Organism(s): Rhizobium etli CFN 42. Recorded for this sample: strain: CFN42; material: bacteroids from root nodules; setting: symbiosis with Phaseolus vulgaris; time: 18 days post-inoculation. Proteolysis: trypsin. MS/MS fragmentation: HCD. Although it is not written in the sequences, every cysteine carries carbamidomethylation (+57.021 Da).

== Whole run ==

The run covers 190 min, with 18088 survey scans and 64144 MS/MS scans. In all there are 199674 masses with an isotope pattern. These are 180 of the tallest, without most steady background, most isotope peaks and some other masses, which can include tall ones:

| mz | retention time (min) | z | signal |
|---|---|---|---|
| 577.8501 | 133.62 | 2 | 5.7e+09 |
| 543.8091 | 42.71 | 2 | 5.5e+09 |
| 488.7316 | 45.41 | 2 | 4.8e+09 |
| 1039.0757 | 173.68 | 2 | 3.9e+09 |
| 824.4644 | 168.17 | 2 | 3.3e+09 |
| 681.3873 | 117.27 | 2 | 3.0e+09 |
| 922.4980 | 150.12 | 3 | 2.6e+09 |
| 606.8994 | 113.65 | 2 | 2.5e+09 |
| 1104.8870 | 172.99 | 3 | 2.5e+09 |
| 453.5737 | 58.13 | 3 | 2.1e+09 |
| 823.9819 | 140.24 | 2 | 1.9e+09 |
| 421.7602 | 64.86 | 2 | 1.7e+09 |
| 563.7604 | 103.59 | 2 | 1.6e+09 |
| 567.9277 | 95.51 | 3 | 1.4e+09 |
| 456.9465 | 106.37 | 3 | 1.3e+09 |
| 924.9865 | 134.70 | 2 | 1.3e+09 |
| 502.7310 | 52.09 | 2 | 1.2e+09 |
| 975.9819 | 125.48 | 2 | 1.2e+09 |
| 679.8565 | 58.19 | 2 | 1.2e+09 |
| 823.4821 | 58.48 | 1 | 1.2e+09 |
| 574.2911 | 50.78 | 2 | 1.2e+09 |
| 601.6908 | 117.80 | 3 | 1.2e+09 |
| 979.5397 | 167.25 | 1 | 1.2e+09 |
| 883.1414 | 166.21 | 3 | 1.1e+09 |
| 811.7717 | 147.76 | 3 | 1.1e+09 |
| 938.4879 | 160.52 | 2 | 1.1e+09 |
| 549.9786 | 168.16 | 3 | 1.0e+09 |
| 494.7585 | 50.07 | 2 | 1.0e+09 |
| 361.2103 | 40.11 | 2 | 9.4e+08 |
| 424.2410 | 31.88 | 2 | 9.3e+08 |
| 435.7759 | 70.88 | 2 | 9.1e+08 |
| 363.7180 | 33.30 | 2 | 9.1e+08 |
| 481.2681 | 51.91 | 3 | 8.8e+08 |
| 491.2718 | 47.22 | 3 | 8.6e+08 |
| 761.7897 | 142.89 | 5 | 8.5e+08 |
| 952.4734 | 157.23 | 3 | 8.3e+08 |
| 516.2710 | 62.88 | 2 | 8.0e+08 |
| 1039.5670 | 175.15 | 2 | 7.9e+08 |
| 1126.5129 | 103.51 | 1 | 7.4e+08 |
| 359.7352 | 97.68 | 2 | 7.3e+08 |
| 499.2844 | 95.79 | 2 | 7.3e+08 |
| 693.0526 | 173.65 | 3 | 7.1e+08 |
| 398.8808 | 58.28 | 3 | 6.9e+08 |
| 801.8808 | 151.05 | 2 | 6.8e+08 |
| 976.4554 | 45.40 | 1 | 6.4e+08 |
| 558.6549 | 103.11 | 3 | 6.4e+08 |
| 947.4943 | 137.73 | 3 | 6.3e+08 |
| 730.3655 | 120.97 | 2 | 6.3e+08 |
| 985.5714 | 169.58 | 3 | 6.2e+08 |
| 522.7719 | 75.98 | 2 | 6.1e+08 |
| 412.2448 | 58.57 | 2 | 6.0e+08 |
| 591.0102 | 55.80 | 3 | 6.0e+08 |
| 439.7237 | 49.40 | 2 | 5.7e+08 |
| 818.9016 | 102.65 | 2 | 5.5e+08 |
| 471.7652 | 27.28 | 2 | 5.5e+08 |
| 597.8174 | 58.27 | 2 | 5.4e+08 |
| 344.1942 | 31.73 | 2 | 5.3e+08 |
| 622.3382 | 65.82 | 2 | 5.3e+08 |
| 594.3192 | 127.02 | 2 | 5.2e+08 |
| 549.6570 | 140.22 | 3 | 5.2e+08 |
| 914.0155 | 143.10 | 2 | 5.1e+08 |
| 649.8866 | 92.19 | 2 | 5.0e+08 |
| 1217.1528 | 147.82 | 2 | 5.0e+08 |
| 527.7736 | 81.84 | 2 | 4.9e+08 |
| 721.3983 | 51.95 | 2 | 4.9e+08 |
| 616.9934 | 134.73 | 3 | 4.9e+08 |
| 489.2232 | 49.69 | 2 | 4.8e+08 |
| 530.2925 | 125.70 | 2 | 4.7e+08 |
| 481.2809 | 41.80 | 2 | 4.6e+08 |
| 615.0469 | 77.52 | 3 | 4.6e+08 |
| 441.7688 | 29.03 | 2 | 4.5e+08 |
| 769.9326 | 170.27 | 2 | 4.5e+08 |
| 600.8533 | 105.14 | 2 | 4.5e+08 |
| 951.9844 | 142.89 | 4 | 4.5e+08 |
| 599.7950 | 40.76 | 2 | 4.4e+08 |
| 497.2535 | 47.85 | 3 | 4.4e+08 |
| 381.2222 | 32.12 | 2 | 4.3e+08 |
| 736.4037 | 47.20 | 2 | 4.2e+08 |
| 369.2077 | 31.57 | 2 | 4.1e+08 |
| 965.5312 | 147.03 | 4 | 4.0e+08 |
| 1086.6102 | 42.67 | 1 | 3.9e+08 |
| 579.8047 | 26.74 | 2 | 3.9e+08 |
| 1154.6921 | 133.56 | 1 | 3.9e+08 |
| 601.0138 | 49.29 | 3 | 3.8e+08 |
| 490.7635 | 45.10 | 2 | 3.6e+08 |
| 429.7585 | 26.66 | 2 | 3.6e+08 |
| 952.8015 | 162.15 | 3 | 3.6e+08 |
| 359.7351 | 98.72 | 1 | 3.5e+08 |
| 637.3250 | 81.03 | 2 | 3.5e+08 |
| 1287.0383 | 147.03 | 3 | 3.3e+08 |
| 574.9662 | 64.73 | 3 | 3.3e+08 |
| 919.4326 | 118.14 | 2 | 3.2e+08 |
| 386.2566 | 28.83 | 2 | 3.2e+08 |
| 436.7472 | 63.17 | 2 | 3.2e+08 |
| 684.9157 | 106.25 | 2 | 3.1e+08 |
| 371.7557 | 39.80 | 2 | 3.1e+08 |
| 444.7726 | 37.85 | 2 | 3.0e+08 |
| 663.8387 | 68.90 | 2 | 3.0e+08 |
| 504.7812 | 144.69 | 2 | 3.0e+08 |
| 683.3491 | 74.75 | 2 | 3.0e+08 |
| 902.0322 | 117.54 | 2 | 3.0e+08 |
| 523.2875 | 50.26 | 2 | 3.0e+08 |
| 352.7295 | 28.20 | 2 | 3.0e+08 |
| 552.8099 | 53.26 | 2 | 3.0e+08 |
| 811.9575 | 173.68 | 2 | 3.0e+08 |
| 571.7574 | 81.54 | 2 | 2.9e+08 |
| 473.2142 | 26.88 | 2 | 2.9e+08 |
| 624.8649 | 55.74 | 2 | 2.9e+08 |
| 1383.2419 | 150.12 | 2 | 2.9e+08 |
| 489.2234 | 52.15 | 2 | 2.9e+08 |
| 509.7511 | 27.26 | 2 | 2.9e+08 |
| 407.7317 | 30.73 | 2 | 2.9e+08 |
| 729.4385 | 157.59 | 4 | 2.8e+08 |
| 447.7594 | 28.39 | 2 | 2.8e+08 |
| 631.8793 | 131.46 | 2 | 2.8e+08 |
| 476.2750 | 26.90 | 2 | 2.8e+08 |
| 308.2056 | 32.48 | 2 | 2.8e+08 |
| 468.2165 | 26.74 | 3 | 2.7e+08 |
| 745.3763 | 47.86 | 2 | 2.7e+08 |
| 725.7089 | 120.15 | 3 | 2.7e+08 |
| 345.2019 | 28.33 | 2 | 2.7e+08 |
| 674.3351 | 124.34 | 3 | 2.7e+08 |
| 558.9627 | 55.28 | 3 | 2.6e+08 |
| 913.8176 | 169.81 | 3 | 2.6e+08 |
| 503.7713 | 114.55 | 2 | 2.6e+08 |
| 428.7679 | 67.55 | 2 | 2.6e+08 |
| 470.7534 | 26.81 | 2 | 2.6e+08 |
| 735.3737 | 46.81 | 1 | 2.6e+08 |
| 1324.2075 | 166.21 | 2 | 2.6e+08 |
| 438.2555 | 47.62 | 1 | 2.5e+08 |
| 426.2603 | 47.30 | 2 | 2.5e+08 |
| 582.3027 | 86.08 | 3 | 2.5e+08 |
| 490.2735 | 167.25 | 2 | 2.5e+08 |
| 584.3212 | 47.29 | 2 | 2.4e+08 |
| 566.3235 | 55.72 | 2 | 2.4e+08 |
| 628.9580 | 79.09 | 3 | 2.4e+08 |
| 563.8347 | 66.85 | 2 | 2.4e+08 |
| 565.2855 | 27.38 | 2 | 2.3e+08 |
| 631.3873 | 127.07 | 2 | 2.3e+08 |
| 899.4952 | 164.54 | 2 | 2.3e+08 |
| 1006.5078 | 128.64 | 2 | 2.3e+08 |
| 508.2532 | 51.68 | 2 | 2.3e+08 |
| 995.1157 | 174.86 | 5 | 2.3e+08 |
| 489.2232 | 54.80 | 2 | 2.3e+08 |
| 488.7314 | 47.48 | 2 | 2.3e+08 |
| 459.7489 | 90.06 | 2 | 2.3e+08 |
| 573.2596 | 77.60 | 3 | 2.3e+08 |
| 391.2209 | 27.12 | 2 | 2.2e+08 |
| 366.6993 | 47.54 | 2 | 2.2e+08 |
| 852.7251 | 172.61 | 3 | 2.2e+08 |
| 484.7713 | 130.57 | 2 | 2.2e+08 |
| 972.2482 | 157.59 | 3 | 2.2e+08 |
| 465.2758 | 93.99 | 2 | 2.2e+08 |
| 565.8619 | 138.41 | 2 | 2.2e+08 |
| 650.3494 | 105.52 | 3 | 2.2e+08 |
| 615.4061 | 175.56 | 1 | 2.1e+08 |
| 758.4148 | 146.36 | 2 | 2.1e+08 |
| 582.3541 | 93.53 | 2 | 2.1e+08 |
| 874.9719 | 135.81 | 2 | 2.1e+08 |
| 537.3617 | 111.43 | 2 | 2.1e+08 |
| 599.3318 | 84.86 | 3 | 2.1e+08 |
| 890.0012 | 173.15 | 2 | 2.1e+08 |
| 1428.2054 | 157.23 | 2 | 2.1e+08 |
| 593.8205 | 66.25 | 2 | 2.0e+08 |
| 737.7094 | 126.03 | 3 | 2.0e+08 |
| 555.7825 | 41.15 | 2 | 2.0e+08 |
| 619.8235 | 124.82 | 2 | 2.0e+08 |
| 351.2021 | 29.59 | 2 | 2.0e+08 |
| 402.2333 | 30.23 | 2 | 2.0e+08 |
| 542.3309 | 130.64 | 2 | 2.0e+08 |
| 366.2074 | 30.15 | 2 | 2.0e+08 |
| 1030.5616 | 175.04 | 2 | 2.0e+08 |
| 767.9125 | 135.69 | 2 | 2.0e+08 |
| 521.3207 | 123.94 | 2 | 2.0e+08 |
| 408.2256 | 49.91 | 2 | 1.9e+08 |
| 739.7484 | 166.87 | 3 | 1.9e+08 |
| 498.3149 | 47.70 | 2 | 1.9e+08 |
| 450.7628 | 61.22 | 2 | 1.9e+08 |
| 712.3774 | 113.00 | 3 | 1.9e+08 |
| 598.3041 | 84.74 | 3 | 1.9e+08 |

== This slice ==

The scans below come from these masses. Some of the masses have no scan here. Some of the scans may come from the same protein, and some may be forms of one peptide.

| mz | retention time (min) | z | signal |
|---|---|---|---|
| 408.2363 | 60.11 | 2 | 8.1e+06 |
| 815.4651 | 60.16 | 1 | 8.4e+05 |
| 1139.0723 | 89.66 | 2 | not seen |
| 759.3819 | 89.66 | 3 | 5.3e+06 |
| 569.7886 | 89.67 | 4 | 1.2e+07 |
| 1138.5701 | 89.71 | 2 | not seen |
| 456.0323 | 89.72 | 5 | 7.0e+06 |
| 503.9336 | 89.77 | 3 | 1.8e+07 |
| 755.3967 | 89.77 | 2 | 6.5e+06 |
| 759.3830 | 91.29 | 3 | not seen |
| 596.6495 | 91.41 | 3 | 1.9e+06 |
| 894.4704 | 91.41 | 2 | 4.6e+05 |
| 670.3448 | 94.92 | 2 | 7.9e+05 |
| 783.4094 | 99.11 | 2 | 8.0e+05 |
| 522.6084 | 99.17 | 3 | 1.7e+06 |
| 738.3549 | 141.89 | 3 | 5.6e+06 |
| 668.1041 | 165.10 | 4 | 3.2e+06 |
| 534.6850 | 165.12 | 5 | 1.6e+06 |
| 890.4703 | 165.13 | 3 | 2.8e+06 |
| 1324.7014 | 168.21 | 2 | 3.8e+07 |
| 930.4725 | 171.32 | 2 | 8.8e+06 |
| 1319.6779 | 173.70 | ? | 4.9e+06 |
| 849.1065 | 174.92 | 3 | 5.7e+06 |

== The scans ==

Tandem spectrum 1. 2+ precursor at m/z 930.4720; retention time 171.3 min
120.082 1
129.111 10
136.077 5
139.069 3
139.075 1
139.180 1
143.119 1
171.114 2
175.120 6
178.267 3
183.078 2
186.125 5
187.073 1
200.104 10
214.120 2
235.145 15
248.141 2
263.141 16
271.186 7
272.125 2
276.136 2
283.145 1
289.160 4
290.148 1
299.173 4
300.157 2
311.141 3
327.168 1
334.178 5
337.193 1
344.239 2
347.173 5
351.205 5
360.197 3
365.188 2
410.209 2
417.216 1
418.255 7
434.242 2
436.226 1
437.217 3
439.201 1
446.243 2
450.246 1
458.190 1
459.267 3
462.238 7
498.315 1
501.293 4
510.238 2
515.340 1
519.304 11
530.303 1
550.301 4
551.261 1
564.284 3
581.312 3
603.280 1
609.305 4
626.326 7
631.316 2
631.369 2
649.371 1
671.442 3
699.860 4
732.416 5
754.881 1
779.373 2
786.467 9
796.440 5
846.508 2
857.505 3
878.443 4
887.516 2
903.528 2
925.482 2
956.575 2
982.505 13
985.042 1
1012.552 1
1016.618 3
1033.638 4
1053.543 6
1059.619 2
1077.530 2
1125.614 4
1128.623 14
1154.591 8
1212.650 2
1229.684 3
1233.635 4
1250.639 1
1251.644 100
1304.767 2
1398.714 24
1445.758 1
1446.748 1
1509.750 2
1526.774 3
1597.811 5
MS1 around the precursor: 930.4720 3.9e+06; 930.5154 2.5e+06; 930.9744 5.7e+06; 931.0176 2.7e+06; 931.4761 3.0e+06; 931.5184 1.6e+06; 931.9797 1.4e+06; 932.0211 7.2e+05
Marked peaks: imm(F) at 120.082 | imm(Y) at 136.077 | internal VA-CO at 143.119 | internal VA at 171.114 | y1 at 175.120 | internal GE at 187.073 | internal AQ at 200.104 | a2 at 235.145 | internal QF-CO at 248.141 | b2 at 263.141 | internal QF at 276.136 | y2 at 290.148 | internal VAQ at 299.173 | internal PTAG at 327.168 | b3 at 334.178 | internal AQF at 347.173 | internal FPTA at 417.216 | a4 at 434.242 | y3 at 437.217 | internal VAQF at 446.243 | b4 at 462.238 | y4 at 550.301 | a5 at 581.312 | internal PTAGEF at 603.280 | b5 at 609.305 | y11(2+) at 626.326 | y5 at 649.371 | y12(2+) at 699.860 | y13-H2O(2+) at 754.881 | y6 at 796.440 | b8 at 878.443 | y7 at 925.482 | y8 at 982.505 | y9 at 1053.543 | y10 at 1154.591 | y11-H2O at 1233.635 | y11 at 1251.644 | y12 at 1398.714 | y13-NH3 at 1509.750 | y13 at 1526.774 | y14 at 1597.811
Peptide matches: {"YVAQFPTAGEFVLFDR": "99%"}
Protein: ADP/GDP-polyphosphate phosphotransferase (RHE_CH00507, Q2KCW0)

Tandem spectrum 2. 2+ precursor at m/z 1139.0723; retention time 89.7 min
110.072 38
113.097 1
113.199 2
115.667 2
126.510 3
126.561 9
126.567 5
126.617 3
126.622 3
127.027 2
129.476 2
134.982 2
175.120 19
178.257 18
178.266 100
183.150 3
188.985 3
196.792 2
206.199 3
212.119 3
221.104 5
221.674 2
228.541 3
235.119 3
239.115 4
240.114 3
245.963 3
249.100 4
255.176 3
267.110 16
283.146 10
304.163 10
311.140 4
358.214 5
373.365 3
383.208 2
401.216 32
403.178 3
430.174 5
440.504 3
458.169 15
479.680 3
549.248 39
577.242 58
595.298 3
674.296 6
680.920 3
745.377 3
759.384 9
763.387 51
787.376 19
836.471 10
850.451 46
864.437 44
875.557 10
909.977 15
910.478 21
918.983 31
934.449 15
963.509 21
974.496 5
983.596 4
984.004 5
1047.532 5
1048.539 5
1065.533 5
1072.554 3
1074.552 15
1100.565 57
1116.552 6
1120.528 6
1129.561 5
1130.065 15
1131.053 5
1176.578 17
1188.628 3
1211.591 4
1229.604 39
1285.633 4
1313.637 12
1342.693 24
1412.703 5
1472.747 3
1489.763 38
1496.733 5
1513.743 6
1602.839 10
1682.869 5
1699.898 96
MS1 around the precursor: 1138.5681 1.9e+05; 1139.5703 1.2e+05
Marked peaks: imm(H) at 110.072 | y1 at 175.120 | internal HP at 235.119 | internal EH-CO at 239.115 | internal EH-H2O at 249.100 | internal EH at 267.110 | a2 at 283.146 | y2 at 304.163 | b2 at 311.140 | internal PIF at 358.214 | y3-H2O at 383.208 | y3 at 401.216 | internal YEH at 430.174 | a4 at 549.248 | b4 at 577.242 | y5 at 595.298 | b5 at 674.296 | y13(2+) at 745.377 | a6 at 759.384 | y7 at 763.387 | b6 at 787.376 | y15(2+) at 850.451 | y8 at 864.437 | y16-H2O(2+) at 909.977 | y16-NH3(2+) at 910.478 | y16(2+) at 918.983 | b7 at 934.449 | y9 at 963.509 | y17-H2O(2+) at 974.496 | b8 at 1047.532 | b8 13C at 1048.539 | y10 at 1100.565 | prec-H2O(2+) at 1129.561 | prec-NH3(2+) at 1130.065 | b9 at 1176.578 | y11-H2O at 1211.591 | y11 at 1229.604 | a10 at 1285.633 | b10 at 1313.637 | y12 at 1342.693 | b11 at 1412.703 | y13 at 1489.763 | b12 at 1513.743 | y14 at 1602.839 | y15-NH3 at 1682.869 | y15 at 1699.898
Peptide matches: {"FYEHPIFLEHVTPAGHPER picked at isotope +1": "99%"}
Protein: Probable deacetylase protein (RHE_CH00917, Q2KBQ8)

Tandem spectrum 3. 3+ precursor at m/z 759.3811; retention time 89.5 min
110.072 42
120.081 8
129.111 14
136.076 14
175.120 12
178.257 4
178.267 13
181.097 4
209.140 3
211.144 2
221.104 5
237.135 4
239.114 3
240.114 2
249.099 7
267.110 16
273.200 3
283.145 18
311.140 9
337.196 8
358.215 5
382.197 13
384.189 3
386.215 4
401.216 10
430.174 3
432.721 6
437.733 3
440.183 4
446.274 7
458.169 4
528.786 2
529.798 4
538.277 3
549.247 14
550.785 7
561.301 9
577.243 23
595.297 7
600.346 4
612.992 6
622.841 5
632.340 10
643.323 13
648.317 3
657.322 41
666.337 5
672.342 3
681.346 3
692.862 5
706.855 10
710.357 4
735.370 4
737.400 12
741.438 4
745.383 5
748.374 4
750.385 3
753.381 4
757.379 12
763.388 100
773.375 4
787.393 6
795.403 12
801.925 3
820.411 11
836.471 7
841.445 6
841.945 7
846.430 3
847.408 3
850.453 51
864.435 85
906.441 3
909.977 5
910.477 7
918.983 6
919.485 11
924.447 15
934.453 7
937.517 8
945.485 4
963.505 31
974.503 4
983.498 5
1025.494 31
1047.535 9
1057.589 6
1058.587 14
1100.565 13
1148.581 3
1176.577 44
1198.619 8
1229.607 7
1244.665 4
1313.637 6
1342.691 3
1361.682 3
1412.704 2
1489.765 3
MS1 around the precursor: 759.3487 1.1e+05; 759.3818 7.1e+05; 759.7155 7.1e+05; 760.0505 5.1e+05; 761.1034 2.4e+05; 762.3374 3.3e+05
Marked peaks: imm(H) at 110.072 | imm(F) at 120.081 | imm(Y) at 136.076 | y1 at 175.120 | internal HV-CO at 209.140 | internal PI at 211.144 | internal HV at 237.135 | internal EH-CO at 239.114 | internal EH-H2O at 249.099 | internal EH at 267.110 | a2 at 283.145 | b2 at 311.140 | internal PIF at 358.215 | y7(2+) at 382.197 | y3-NH3 at 384.189 | y3 at 401.216 | internal YEH at 430.174 | y8(2+) at 432.721 | b3 at 440.183 | y4 at 538.277 | a4 at 549.247 | y10(2+) at 550.785 | b4 at 577.243 | y5 at 595.297 | y16(3+) at 612.992 | b10(2+) at 657.322 | y6 at 666.337 | b11(2+) at 706.855 | y18(3+) at 710.357 | internal PIFLEH at 737.400 | y13(2+) at 745.383 | b12-H2O(2+) at 748.374 | prec-H2O(3+) at 753.381 | b12(2+) at 757.379 | y7 at 763.388 | y14(2+) at 801.925 | y15-H2O(2+) at 841.445 | y15-NH3(2+) at 841.945 | y8-H2O at 846.430 | y8-NH3 at 847.408 | y15(2+) at 850.453 | y8 at 864.435 | y16-H2O(2+) at 909.977 | y16-NH3(2+) at 910.477 | y16(2+) at 918.983 | y16(2+) 13C at 919.485 | b7 at 934.453 | y9-H2O at 945.485 | y9 at 963.505 | y17-H2O(2+) at 974.503 | y17(2+) at 983.498 | b8 at 1047.535 | y10 at 1100.565 | a9 at 1148.581 | b9 at 1176.577 | y11 at 1229.607 | b10 at 1313.637 | y12 at 1342.691 | b11 at 1412.704 | y13 at 1489.765
Peptide matches: {"FYEHPIFLEHVTPAGHPER": "99%"}
Protein: Probable deacetylase protein (RHE_CH00917, Q2KBQ8)

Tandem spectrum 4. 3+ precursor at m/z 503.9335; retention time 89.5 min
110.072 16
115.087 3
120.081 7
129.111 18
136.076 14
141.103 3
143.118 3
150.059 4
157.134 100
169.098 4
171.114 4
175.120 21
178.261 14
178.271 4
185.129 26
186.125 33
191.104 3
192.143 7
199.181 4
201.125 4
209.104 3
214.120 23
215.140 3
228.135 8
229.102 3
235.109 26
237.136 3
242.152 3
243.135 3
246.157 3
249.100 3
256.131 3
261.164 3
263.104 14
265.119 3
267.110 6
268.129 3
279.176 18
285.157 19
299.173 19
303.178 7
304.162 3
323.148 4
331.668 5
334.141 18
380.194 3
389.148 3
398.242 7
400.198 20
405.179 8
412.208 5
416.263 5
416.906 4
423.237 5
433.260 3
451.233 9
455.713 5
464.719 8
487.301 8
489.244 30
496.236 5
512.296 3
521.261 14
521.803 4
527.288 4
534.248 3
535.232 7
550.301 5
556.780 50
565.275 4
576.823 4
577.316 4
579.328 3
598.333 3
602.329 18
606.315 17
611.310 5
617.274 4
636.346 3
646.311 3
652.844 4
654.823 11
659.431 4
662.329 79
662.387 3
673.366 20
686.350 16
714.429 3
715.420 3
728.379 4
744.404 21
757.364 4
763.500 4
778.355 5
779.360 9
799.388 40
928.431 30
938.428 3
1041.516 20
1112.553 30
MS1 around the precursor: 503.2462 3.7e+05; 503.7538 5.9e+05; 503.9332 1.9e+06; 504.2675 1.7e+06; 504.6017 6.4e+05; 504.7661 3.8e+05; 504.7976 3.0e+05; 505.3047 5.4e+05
Marked peaks: imm(H) at 110.072 | imm(F) at 120.081 | internal VA-CO at 143.118 | a2 at 157.134 | internal VA at 171.114 | y1 at 175.120 | b2 at 185.129 | internal NV-CO at 186.125 | internal NV at 214.120 | internal LE-CO at 215.140 | internal IN at 228.135 | internal LE at 243.135 | internal EH-H2O at 249.100 | internal EH at 267.110 | internal NVA at 285.157 | b3 at 299.173 | y2 at 304.162 | y5(2+) at 331.668 | internal LEH at 380.194 | b4 at 398.242 | y6(2+) at 400.198 | y3 at 451.233 | y7-H2O(2+) at 455.713 | y7(2+) at 464.719 | internal HPNF at 496.236 | y8(2+) at 521.261 | y9(2+) at 556.780 | y4 at 565.275 | y10(2+) at 606.315 | y11-NH3(2+) at 654.823 | y5 at 662.329 | y6 at 799.388 | y7 at 928.431 | y8 at 1041.516 | y9 at 1112.553
Peptide matches: {"AINVALEHPNFER": "99%"}
Protein: Probable deacetylase protein (RHE_CH00917, Q2KBQ8)
Looks chimeric with: DFAALGEAGR/2 at m/z 503.75, with b2 at 263.104 | y3 at 303.178 | b3 at 334.141 | b4 at 405.179 | y5 at 489.244 | y6 at 602.329 | y7 at 673.366 | y8 at 744.404

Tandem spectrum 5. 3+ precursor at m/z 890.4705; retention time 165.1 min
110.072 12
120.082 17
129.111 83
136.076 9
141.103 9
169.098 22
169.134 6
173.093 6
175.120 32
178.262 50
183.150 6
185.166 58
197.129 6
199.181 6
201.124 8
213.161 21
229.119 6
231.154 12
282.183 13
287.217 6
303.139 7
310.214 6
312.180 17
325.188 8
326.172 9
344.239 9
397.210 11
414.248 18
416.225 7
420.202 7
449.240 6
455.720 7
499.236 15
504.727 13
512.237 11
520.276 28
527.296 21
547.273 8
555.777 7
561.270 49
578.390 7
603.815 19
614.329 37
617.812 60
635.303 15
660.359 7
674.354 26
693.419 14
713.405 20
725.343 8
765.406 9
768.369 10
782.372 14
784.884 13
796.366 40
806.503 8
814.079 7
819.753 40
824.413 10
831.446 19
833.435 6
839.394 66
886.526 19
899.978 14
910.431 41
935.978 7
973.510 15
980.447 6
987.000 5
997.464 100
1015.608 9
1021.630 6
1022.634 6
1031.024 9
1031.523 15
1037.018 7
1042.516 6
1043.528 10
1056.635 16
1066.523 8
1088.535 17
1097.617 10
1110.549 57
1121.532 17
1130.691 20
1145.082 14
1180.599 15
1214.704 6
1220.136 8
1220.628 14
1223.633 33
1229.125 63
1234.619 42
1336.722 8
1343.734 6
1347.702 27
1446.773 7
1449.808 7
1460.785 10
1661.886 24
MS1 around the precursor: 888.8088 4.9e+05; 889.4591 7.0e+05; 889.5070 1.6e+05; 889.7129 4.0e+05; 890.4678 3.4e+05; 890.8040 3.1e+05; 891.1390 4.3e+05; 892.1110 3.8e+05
Marked peaks: imm(H) at 110.072 | imm(F) at 120.082 | internal PA-CO at 141.103 | internal PA at 169.098 | y1 at 175.120 | a2 at 185.166 | internal IS at 201.124 | b2 at 213.161 | internal LD at 229.119 | internal LPA at 282.183 | b3 at 310.214 | y2 at 312.180 | internal PDL at 326.172 | internal PALD at 397.210 | y7(2+) at 420.202 | y3 at 449.240 | y8(2+) at 455.720 | y9(2+) at 499.236 | internal PALDD at 512.237 | y4 at 520.276 | y10(2+) at 555.777 | y5 at 635.303 | y6 at 782.372 | y22(3+) at 819.753 | y15(2+) at 831.446 | y7 at 839.394 | y16(2+) at 899.978 | y8 at 910.431 | y17(2+) at 973.510 | y9-NH3 at 980.447 | y9 at 997.464 | y18(2+) at 1031.024 | y18(2+) 13C at 1031.523 | y19(2+) at 1088.535 | y10 at 1110.549 | y20(2+) at 1145.082 | y21(2+) at 1180.599 | y11 at 1223.633 | y22(2+) at 1229.125 | y12 at 1336.722 | b13 at 1446.773 | y13 at 1449.808 | y15 at 1661.886
Peptide matches: {"VLPALDDFHPDLIIISAGFDAHHR": "99%"}
Protein: Probable deacetylase protein (RHE_CH00917, Q2KBQ8)

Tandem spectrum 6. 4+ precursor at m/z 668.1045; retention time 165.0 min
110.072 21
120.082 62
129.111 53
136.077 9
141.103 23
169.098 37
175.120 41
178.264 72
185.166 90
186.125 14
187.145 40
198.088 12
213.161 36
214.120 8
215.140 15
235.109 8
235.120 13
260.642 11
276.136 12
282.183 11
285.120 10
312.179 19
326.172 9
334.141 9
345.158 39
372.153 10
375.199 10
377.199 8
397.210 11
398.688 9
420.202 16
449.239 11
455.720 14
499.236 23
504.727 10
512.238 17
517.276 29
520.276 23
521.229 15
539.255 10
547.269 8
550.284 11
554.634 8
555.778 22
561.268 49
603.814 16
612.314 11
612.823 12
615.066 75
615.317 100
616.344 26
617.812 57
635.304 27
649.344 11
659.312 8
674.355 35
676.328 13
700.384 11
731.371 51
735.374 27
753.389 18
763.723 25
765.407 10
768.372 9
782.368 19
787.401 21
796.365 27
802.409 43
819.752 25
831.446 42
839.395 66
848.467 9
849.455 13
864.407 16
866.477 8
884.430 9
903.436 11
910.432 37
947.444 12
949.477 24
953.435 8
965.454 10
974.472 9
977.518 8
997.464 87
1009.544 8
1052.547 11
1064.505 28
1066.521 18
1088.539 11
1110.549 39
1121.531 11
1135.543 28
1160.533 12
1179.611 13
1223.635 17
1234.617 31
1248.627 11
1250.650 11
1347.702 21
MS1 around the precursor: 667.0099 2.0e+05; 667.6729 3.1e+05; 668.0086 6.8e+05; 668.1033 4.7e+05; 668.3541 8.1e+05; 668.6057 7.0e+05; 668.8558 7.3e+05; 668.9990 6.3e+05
The same neutral mass as scan 5, in a different charge state and at about the same time. Recurring here: that scan's y9, y9(2+), y10, y10(2+), y11, y15(2+), y19(2+) and y22(3+).
Marked peaks: imm(H) at 110.072 | imm(F) at 120.082 | y1 at 175.120 | a2 at 185.166 | b2 at 213.161 | y4(2+) at 260.642 | internal AGF at 276.136 | internal LPA at 282.183 | y2 at 312.179 | internal PDL at 326.172 | internal FDA at 334.141 | internal PALD at 397.210 | y7(2+) at 420.202 | y3 at 449.239 | y8(2+) at 455.720 | y9(2+) at 499.236 | internal PALDD at 512.238 | y4 at 520.276 | y10-NH3(2+) at 547.269 | y15(3+) at 554.634 | y10(2+) at 555.778 | y22(4+) at 615.066 | y22(4+) 13C at 615.317 | y5 at 635.304 | y17(3+) at 649.344 | internal PALDDF at 659.312 | y20(3+) at 763.723 | y6 at 782.368 | y21(3+) at 787.401 | y22(3+) at 819.752 | y15(2+) at 831.446 | y7 at 839.395 | y8 at 910.432 | y9 at 997.464 | y19(2+) at 1088.539 | y10 at 1110.549 | b22(2+) at 1179.611 | y11 at 1223.635
Peptide matches: {"VLPALDDFHPDLIIISAGFDAHHR": "99%"}
Protein: Probable deacetylase protein (RHE_CH00917, Q2KBQ8)

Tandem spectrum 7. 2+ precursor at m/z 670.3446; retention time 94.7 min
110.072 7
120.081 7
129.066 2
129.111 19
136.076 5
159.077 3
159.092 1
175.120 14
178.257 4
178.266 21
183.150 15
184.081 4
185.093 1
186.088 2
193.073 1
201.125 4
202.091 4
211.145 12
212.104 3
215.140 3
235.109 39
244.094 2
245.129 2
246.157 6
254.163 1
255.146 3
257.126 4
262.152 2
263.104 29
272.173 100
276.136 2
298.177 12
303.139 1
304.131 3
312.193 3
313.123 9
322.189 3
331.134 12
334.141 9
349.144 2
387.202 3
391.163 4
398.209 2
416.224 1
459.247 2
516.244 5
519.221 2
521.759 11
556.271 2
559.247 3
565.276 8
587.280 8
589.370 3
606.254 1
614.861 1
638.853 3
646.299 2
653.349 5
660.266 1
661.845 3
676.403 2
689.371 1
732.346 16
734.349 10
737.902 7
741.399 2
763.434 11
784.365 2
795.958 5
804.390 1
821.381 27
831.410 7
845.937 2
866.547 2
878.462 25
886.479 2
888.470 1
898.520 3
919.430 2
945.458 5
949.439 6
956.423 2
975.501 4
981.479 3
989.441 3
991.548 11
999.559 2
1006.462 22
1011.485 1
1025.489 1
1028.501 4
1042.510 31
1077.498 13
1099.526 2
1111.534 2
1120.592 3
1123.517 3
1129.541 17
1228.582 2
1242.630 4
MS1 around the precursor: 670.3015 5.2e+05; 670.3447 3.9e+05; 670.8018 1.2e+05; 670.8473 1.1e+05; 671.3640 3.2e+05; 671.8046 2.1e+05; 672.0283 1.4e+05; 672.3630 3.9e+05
Marked peaks: imm(H) at 110.072 | imm(F) at 120.081 | y1 at 175.120 | a2 at 183.150 | b2 at 211.145 | b3 at 298.177 | y2 at 322.189 | y3 at 459.247 | y9(2+) at 521.759 | y10-H2O(2+) at 556.271 | y10(2+) at 565.276 | y6 at 732.346 | y7 at 831.410 | y8 at 945.458 | y9-NH3 at 1025.489 | y9 at 1042.510 | y10-H2O at 1111.534 | y10 at 1129.541 | y11 at 1242.630
Peptide matches: {"PLSPNVGSEHFR": "99%"}
Protein: Probable deacetylase protein (RHE_CH00917, Q2KBQ8)

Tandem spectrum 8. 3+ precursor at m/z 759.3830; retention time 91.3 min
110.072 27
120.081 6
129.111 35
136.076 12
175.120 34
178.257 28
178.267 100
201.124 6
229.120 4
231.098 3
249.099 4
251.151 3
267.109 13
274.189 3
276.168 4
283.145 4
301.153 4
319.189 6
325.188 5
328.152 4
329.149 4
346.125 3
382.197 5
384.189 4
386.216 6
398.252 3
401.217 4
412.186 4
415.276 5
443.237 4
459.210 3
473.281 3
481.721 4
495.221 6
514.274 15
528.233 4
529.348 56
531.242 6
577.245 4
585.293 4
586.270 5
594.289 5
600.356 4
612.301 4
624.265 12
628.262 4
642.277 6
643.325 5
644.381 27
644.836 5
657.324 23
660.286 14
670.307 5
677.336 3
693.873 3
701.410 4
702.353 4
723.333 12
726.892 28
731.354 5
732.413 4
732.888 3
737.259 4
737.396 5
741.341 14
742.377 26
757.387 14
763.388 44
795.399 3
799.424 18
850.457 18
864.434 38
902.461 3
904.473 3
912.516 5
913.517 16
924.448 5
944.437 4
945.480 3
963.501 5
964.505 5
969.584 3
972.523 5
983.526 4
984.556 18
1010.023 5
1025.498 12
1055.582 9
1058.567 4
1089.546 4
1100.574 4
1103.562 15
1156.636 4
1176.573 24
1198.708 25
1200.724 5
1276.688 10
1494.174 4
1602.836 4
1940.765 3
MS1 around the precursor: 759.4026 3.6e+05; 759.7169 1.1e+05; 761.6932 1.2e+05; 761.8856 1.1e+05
Same precursor as scan 3, but 2 min later. Recurring here: scan 3's y1, y3, y7, y7(2+), y8, y9, y10 and y15(2+).
Marked peaks: imm(H) at 110.072 | imm(F) at 120.081 | imm(Y) at 136.076 | y1 at 175.120 | a2 at 283.145 | y7(2+) at 382.197 | y3-NH3 at 384.189 | y3 at 401.217 | a3 at 412.186 | b4 at 577.245 | b10(2+) at 657.324 | b12(2+) at 757.387 | y7 at 763.388 | y15(2+) at 850.457 | y8 at 864.434 | y9-H2O at 945.480 | y9 at 963.501 | y9 13C at 964.505 | y10 at 1100.574 | b9 at 1176.573 | y14 at 1602.836
Peptide matches: {"FYEHPIFLEHVTPAGHPER": "90%"}
Protein: Probable deacetylase protein (RHE_CH00917, Q2KBQ8)

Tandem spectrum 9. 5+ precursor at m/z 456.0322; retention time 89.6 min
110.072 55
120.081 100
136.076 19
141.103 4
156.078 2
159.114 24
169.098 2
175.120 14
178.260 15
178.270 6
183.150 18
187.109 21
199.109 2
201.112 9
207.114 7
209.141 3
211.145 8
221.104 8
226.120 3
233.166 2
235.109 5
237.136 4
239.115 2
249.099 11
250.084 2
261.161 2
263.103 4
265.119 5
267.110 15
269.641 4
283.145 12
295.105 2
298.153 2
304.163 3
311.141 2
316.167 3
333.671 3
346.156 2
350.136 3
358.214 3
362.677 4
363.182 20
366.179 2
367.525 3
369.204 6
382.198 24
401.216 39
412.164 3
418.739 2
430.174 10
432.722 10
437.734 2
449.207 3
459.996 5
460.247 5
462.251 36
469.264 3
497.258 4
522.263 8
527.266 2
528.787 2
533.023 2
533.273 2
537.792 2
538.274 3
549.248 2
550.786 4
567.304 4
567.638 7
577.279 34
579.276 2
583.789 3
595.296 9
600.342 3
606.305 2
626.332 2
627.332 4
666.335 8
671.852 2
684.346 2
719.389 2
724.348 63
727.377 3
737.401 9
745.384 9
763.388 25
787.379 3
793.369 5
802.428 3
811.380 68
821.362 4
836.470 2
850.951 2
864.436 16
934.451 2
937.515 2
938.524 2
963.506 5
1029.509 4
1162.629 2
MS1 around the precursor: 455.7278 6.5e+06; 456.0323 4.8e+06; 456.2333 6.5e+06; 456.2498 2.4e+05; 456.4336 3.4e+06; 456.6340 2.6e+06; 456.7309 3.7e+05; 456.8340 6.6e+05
Same neutral mass as scan 8, in a different charge state, but 2 min earlier. Shared peaks include that scan's y1, y3, y7, y7(2+), y8 and y9.
Marked peaks: imm(H) at 110.072 | imm(F) at 120.081 | imm(Y) at 136.076 | internal PA-CO at 141.103 | internal PA at 169.098 | y1 at 175.120 | internal PI-CO at 183.150 | internal TP at 199.109 | y3(2+) at 201.112 | internal HV-CO at 209.141 | internal PI at 211.145 | internal PAG at 226.120 | internal IF-CO at 233.166 | internal HV at 237.136 | internal EH-CO at 239.115 | internal EH-H2O at 249.099 | internal IF at 261.161 | internal EH at 267.110 | y4(2+) at 269.641 | a2 at 283.145 | y5(2+) at 298.153 | y2 at 304.163 | b2 at 311.141 | y6(2+) at 333.671 | internal PIF at 358.214 | internal EHV at 366.179 | y10(3+) at 367.525 | y7(2+) at 382.198 | y3 at 401.216 | internal YEH-H2O at 412.164 | internal YEH at 430.174 | y8(2+) at 432.722 | y13(3+) at 497.258 | internal FLEH at 527.266 | y4 at 538.274 | y10(2+) at 550.786 | y15(3+) at 567.304 | y15(3+) 13C at 567.638 | y5 at 595.296 | internal PIFLE at 600.342 | y11-H2O(2+) at 606.305 | y6 at 666.335 | y12(2+) at 671.852 | internal PIFLEH at 737.401 | y13(2+) at 745.384 | y7 at 763.388 | b6 at 787.379 | y8 at 864.436 | b7 at 934.451 | y9 at 963.506
Peptide matches: {"FYEHPIFLEHVTPAGHPER": "99%"}
Protein: Probable deacetylase protein (RHE_CH00917, Q2KBQ8)
Looks chimeric with: VSFDVGMR/2 at m/z 455.73, with b2 at 187.109 | y3 at 363.182 | b4 at 449.207 | y4 at 462.251 | y5 at 577.279 | y6 at 724.348 | y7 at 811.380

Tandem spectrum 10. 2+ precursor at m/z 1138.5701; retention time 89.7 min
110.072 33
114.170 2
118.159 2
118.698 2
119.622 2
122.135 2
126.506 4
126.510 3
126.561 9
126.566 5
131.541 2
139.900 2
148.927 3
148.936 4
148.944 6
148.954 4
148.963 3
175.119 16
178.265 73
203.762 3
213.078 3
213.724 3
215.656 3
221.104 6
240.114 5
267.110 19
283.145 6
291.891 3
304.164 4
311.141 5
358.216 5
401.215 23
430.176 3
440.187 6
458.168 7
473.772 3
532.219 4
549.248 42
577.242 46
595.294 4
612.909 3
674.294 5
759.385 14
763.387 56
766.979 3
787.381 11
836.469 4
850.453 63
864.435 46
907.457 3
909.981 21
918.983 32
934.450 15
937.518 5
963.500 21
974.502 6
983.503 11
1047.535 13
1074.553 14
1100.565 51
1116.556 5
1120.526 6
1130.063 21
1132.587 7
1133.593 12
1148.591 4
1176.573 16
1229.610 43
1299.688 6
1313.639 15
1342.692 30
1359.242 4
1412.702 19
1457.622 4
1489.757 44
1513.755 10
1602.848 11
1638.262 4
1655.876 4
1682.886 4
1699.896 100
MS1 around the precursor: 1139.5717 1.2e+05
Same neutral mass as scan 9, in a different charge state and at about the same time. Shared peaks include that scan's b7, y1, y2, y3, y5, y7, y8 and y9.
Marked peaks: imm(H) at 110.072 | y1 at 175.119 | internal EH at 267.110 | a2 at 283.145 | y2 at 304.164 | b2 at 311.141 | internal PIF at 358.216 | y3 at 401.215 | internal YEH at 430.176 | b3 at 440.187 | a4 at 549.248 | b4 at 577.242 | y5 at 595.294 | b5 at 674.294 | a6 at 759.385 | y7 at 763.387 | b6 at 787.381 | y15(2+) at 850.453 | y8 at 864.435 | y16-H2O(2+) at 909.981 | y16(2+) at 918.983 | b7 at 934.450 | y9 at 963.500 | y17-H2O(2+) at 974.502 | y17(2+) at 983.503 | b8 at 1047.535 | y10 at 1100.565 | prec-NH3(2+) at 1130.063 | b9 at 1176.573 | y11 at 1229.610 | b10 at 1313.639 | y12 at 1342.692 | b11 at 1412.702 | y13 at 1489.757 | b12 at 1513.755 | y14 at 1602.848 | y15-NH3 at 1682.886 | y15 at 1699.896
Peptide matches: {"FYEHPIFLEHVTPAGHPER": "99%"}
Protein: Probable deacetylase protein (RHE_CH00917, Q2KBQ8)

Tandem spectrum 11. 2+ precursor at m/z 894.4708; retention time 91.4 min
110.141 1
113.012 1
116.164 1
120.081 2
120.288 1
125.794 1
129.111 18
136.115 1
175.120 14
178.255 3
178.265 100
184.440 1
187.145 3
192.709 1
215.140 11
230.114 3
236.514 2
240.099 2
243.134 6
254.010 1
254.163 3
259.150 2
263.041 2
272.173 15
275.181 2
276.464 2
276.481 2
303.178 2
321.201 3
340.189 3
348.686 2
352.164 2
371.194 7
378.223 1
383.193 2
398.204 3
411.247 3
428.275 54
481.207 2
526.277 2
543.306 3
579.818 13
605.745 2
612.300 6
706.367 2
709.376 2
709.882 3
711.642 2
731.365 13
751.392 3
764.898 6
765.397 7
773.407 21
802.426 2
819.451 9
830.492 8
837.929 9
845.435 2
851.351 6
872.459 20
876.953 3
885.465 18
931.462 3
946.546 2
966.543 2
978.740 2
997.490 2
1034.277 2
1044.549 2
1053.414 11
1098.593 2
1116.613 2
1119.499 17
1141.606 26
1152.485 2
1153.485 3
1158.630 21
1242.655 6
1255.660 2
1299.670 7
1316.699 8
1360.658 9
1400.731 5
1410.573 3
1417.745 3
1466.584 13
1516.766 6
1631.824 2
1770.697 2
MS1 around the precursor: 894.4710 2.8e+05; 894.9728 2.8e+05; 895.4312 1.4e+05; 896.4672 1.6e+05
Marked peaks: y1 at 175.120 | a2 at 215.140 | internal QT at 230.114 | b2 at 243.134 | y2-H2O at 254.163 | y2 at 272.173 | internal PLE at 340.189 | b3 at 371.194 | y3-NH3 at 411.247 | y3 at 428.275 | y4-NH3 at 526.277 | y4 at 543.306 | y9(2+) at 579.818 | b6-H2O at 612.300 | y5 at 706.367 | y12(2+) at 709.376 | y12(2+) 13C at 709.882 | internal PLELYD at 731.365 | y13-NH3(2+) at 764.898 | y13-NH3(2+) 13C at 765.397 | y13(2+) at 773.407 | y6-NH3 at 802.426 | y6 at 819.451 | y14(2+) at 837.929 | prec-H2O(2+) at 885.465 | y7-NH3 at 931.462 | y8-NH3 at 1044.549 | y9-NH3 at 1141.606 | y9 at 1158.630 | y10-NH3 at 1242.655 | y11-NH3 at 1299.670 | y11 at 1316.699 | b12 at 1360.658 | y12-NH3 at 1400.731 | y12 at 1417.745 | b13 at 1516.766
Peptide matches: {"IEQTGTPLELYDRPR": "99%"}
Protein: Probable sugar ABC transporter, ATP-binding protein (RHE_PC00104, Q2K1F1)

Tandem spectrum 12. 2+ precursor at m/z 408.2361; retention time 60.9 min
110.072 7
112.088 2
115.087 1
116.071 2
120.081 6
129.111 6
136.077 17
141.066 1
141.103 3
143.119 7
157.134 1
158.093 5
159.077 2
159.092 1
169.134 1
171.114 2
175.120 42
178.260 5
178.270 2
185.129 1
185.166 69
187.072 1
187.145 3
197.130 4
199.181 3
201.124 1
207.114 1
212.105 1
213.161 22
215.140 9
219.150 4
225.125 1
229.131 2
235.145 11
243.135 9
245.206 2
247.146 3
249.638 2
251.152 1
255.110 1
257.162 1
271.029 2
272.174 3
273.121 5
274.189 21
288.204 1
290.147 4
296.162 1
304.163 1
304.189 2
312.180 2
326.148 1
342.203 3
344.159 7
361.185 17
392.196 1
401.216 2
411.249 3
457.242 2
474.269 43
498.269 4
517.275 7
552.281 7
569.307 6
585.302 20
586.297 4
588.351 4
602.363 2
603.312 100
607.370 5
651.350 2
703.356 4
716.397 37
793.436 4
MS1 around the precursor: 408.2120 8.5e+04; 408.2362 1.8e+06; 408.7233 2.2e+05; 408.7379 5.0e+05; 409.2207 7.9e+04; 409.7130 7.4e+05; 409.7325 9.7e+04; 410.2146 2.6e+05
Marked peaks: imm(R-NH3) at 112.088 | internal LA-CO at 157.134 | y1-NH3 at 158.093 | internal AD-CO at 159.077 | y1 at 175.120 | internal LA at 185.129 | a2 at 185.166 | internal AD at 187.072 | b2 at 213.161 | internal LE-CO at 215.140 | internal LE-H2O at 225.125 | internal LE at 243.135 | y2-NH3 at 273.121 | y2 at 290.147 | b3 at 342.203 | y3-NH3 at 344.159 | y3 at 361.185 | y4-NH3 at 457.242 | y4 at 474.269 | y5-H2O at 585.302 | y5 at 603.312 | y6 at 716.397
Peptide matches: {"VLELADR": "99%"}
Protein: Probable deacetylase protein (RHE_CH00917, Q2KBQ8)

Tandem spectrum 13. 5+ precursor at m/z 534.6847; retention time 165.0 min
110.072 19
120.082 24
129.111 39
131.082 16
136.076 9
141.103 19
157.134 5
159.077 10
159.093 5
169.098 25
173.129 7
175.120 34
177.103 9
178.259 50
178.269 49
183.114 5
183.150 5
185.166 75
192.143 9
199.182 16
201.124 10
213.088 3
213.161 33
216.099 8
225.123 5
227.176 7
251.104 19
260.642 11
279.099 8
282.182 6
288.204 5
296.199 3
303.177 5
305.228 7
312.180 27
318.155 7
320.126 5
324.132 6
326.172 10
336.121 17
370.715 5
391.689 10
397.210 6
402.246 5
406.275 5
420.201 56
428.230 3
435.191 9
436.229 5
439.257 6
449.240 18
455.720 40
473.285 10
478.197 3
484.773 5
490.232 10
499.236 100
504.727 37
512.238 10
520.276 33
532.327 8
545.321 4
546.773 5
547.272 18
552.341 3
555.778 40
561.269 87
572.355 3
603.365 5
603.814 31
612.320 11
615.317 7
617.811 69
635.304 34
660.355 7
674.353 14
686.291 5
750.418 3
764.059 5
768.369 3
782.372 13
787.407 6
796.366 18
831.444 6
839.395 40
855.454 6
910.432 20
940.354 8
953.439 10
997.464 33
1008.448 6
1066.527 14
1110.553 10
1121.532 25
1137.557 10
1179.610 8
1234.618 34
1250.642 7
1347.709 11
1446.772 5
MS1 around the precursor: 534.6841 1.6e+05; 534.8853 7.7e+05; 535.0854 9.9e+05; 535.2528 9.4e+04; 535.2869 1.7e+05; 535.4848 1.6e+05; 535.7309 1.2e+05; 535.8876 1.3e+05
The same neutral mass as scan 6, in a different charge state and at about the same time. Shared peaks include scan 6's y8, y8(2+), y9, y9(2+), y10, y10(2+), y15(2+) and y21(3+).
Marked peaks: imm(H) at 110.072 | imm(F) at 120.082 | internal SA-CO at 131.082 | internal PA-CO at 141.103 | internal SA at 159.077 | internal PA at 169.098 | internal IS-CO at 173.129 | y1 at 175.120 | internal IS-H2O at 183.114 | a2 at 185.166 | internal LI-CO at 199.182 | internal IS at 201.124 | internal PD at 213.088 | b2 at 213.161 | internal SAG at 216.099 | y3(2+) at 225.123 | internal LI at 227.176 | y4(2+) at 260.642 | internal LPA at 282.182 | y2 at 312.180 | y5(2+) at 318.155 | internal GFD at 320.126 | internal DAH at 324.132 | internal PDL at 326.172 | y6(2+) at 391.689 | internal PALD at 397.210 | y7(2+) at 420.201 | internal PDLI at 439.257 | y3 at 449.240 | y8(2+) at 455.720 | y9-H2O(2+) at 490.232 | y9(2+) at 499.236 | internal PALDD at 512.238 | y4 at 520.276 | y10-H2O(2+) at 546.773 | internal PDLII at 552.341 | y10(2+) at 555.778 | y11(2+) at 612.320 | y5 at 635.304 | y12-NH3(2+) at 660.355 | y6 at 782.372 | y21(3+) at 787.407 | y15(2+) at 831.444 | y7 at 839.395 | y8 at 910.432 | y9 at 997.464 | y10 at 1110.553 | b22(2+) at 1179.610 | b13 at 1446.772
Peptide matches: {"VLPALDDFHPDLIIISAGFDAHHR": "99%"}
Protein: Probable deacetylase protein (RHE_CH00917, Q2KBQ8)

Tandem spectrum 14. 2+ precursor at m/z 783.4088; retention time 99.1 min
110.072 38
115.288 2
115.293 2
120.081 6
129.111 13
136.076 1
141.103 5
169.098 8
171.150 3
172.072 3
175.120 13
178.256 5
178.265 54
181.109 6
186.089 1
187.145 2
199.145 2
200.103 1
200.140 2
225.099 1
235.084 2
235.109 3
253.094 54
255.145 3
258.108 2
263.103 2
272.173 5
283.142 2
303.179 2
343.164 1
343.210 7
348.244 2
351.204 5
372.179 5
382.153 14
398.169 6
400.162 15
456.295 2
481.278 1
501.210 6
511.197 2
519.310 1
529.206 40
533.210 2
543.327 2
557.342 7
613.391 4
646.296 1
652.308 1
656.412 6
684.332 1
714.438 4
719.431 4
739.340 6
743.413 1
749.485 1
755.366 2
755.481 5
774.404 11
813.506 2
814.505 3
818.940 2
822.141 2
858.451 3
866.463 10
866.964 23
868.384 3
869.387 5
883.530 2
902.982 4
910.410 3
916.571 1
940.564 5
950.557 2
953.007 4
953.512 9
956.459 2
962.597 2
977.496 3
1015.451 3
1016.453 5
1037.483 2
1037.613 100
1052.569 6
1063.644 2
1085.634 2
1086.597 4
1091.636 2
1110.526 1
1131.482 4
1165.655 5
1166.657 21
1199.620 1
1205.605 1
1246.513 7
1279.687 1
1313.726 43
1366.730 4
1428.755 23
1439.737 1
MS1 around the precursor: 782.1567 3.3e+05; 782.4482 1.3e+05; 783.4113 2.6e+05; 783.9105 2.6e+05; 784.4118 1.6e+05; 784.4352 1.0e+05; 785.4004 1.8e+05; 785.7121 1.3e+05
Marked peaks: imm(H) at 110.072 | imm(F) at 120.081 | internal AP-CO at 141.103 | internal AP at 169.098 | internal VV-CO at 171.150 | y1 at 175.120 | internal GQ at 186.089 | internal VV at 199.145 | a2 at 225.099 | b2-H2O at 235.084 | internal DF-CO at 235.109 | b2 at 253.094 | y2-NH3 at 255.145 | internal DF at 263.103 | y2 at 272.173 | internal PGQ at 283.142 | y3 at 343.210 | b3-H2O at 382.153 | b3 at 400.162 | y4 at 456.295 | internal PGQVV at 481.278 | a4 at 501.210 | b4-H2O at 511.197 | y10(2+) at 519.310 | b4 at 529.206 | y5 at 557.342 | y6 at 656.412 | y7 at 755.481 | prec-H2O(2+) at 774.404 | b8 at 910.410 | y9 at 940.564 | y10 at 1037.613 | b10 at 1110.526 | y11 at 1166.657 | b11-H2O at 1205.605 | y12 at 1313.726 | y13 at 1428.755
Peptide matches: {"HDFEPGQVVTIAPR": "99%"}
Protein: Probable sugar ABC transporter, ATP-binding protein (RHE_PC00104, Q2K1F1)

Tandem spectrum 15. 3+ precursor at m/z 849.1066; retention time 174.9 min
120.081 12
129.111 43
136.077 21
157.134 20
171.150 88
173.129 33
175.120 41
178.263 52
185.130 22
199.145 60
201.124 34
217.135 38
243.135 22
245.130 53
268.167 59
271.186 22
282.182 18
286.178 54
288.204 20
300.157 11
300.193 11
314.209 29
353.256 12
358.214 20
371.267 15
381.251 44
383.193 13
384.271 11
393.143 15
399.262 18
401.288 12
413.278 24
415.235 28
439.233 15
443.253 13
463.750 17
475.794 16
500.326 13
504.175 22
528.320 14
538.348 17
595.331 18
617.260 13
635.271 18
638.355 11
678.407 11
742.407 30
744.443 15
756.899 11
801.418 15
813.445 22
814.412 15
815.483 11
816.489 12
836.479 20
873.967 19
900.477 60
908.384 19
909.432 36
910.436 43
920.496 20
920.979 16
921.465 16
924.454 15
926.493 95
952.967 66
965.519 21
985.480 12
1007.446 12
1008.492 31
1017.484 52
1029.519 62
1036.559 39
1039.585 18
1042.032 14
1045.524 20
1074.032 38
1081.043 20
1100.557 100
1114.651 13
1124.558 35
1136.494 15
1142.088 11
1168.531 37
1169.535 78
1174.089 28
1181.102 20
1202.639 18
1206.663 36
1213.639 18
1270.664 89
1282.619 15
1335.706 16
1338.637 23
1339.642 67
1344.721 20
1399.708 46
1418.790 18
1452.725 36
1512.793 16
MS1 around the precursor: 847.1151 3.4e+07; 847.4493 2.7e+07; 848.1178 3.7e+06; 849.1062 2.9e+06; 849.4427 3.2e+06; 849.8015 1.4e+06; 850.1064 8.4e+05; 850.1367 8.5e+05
Marked peaks: imm(Y) at 136.077 | internal LA-CO at 157.134 | a2 at 171.150 | internal SL-CO at 173.129 | y1 at 175.120 | internal LA at 185.130 | b2 at 199.145 | internal SL at 201.124 | internal LE at 243.135 | b3-H2O at 268.167 | internal VSL-H2O at 282.182 | b3 at 286.178 | y2 at 288.204 | internal LEG at 300.157 | internal VSL at 300.193 | internal SLL at 314.209 | a4 at 371.267 | b4-H2O at 381.251 | internal GGYD at 393.143 | b4 at 399.262 | y3 at 401.288 | internal VSLL at 413.278 | internal SLLE at 443.253 | y4 at 538.348 | y6-CH4SO at 678.407 | y6 at 742.407 | y14(2+) at 756.899 | y7 at 813.445 | y15(2+) at 814.412 | y8-CH4SO at 836.479 | y8 at 900.477 | y17(2+) at 924.454 | y18(2+) at 952.967 | y9-CH4SO at 965.519 | y19-H2O(2+) at 1008.492 | y19(2+) at 1017.484 | y9 at 1029.519 | y10-CH4SO at 1036.559 | y20-CH4SO(2+) at 1042.032 | y20(2+) at 1074.032 | y10 at 1100.557 | y22-CH4SO(2+) at 1142.088 | y22(2+) at 1174.089 | y12-CH4SO at 1206.663 | y11 at 1213.639 | y12 at 1270.664 | y13-CH4SO at 1335.706 | y13 at 1399.708 | y14 at 1512.793
Peptide matches: {"VVSLLEGGYDLEGLAESAGM[Oxidation]HILR": "99%"}
Protein: Probable deacetylase protein (RHE_CH00917, Q2KBQ8)

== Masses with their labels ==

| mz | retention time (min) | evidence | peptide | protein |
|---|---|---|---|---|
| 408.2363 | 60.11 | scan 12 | VLELADR | Probable deacetylase protein (Q2KBQ8) |
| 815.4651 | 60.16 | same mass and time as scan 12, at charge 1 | VLELADR | Probable deacetylase protein (Q2KBQ8) |
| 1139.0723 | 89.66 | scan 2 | FYEHPIFLEHVTPAGHPER picked at isotope +1 | Probable deacetylase protein (Q2KBQ8) |
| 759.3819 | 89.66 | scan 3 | FYEHPIFLEHVTPAGHPER | Probable deacetylase protein (Q2KBQ8) |
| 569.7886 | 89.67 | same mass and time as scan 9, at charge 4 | FYEHPIFLEHVTPAGHPER | Probable deacetylase protein (Q2KBQ8) |
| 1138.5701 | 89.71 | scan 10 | FYEHPIFLEHVTPAGHPER | Probable deacetylase protein (Q2KBQ8) |
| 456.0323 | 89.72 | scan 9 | FYEHPIFLEHVTPAGHPER | Probable deacetylase protein (Q2KBQ8) |
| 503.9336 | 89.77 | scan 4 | AINVALEHPNFER | Probable deacetylase protein (Q2KBQ8) |
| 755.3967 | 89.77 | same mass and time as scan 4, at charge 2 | AINVALEHPNFER | Probable deacetylase protein (Q2KBQ8) |
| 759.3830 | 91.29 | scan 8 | FYEHPIFLEHVTPAGHPER | Probable deacetylase protein (Q2KBQ8) |
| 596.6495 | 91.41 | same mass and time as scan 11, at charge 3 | IEQTGTPLELYDRPR | Probable sugar ABC transporter, ATP-binding protein (Q2K1F1) |
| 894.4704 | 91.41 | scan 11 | IEQTGTPLELYDRPR | Probable sugar ABC transporter, ATP-binding protein (Q2K1F1) |
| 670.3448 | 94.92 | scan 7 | PLSPNVGSEHFR | Probable deacetylase protein (Q2KBQ8) |
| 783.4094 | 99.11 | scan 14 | HDFEPGQVVTIAPR | Probable sugar ABC transporter, ATP-binding protein (Q2K1F1) |
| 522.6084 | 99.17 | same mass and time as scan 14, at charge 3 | HDFEPGQVVTIAPR | Probable sugar ABC transporter, ATP-binding protein (Q2K1F1) |
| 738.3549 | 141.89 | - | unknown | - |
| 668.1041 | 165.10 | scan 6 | VLPALDDFHPDLIIISAGFDAHHR | Probable deacetylase protein (Q2KBQ8) |
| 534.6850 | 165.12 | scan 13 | VLPALDDFHPDLIIISAGFDAHHR | Probable deacetylase protein (Q2KBQ8) |
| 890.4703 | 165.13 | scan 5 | VLPALDDFHPDLIIISAGFDAHHR | Probable deacetylase protein (Q2KBQ8) |
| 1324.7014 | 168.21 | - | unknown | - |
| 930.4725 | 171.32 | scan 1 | YVAQFPTAGEFVLFDR | ADP/GDP-polyphosphate phosphotransferase (Q2KCW0) |
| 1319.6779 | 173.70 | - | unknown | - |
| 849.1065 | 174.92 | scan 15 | VVSLLEGGYDLEGLAESAGM[Oxidation]HILR | Probable deacetylase protein (Q2KBQ8) |

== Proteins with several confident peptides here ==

- Scans 2, 3, 4, 5, 6, 7, 8, 9, 10, 12, 13 and 15: 6 peptides of Probable deacetylase protein (RHE_CH00917, Q2KBQ8). These scans cover residues 5-23, 29-41, 211-222, 229-252, 272-278 and 284-307 of its 311 residues.
- Scans 11 and 14: 2 peptides of Probable sugar ABC transporter, ATP-binding protein (RHE_PC00104, Q2K1F1). These scans cover residues 212-226 and 324-337 of its 355 residues.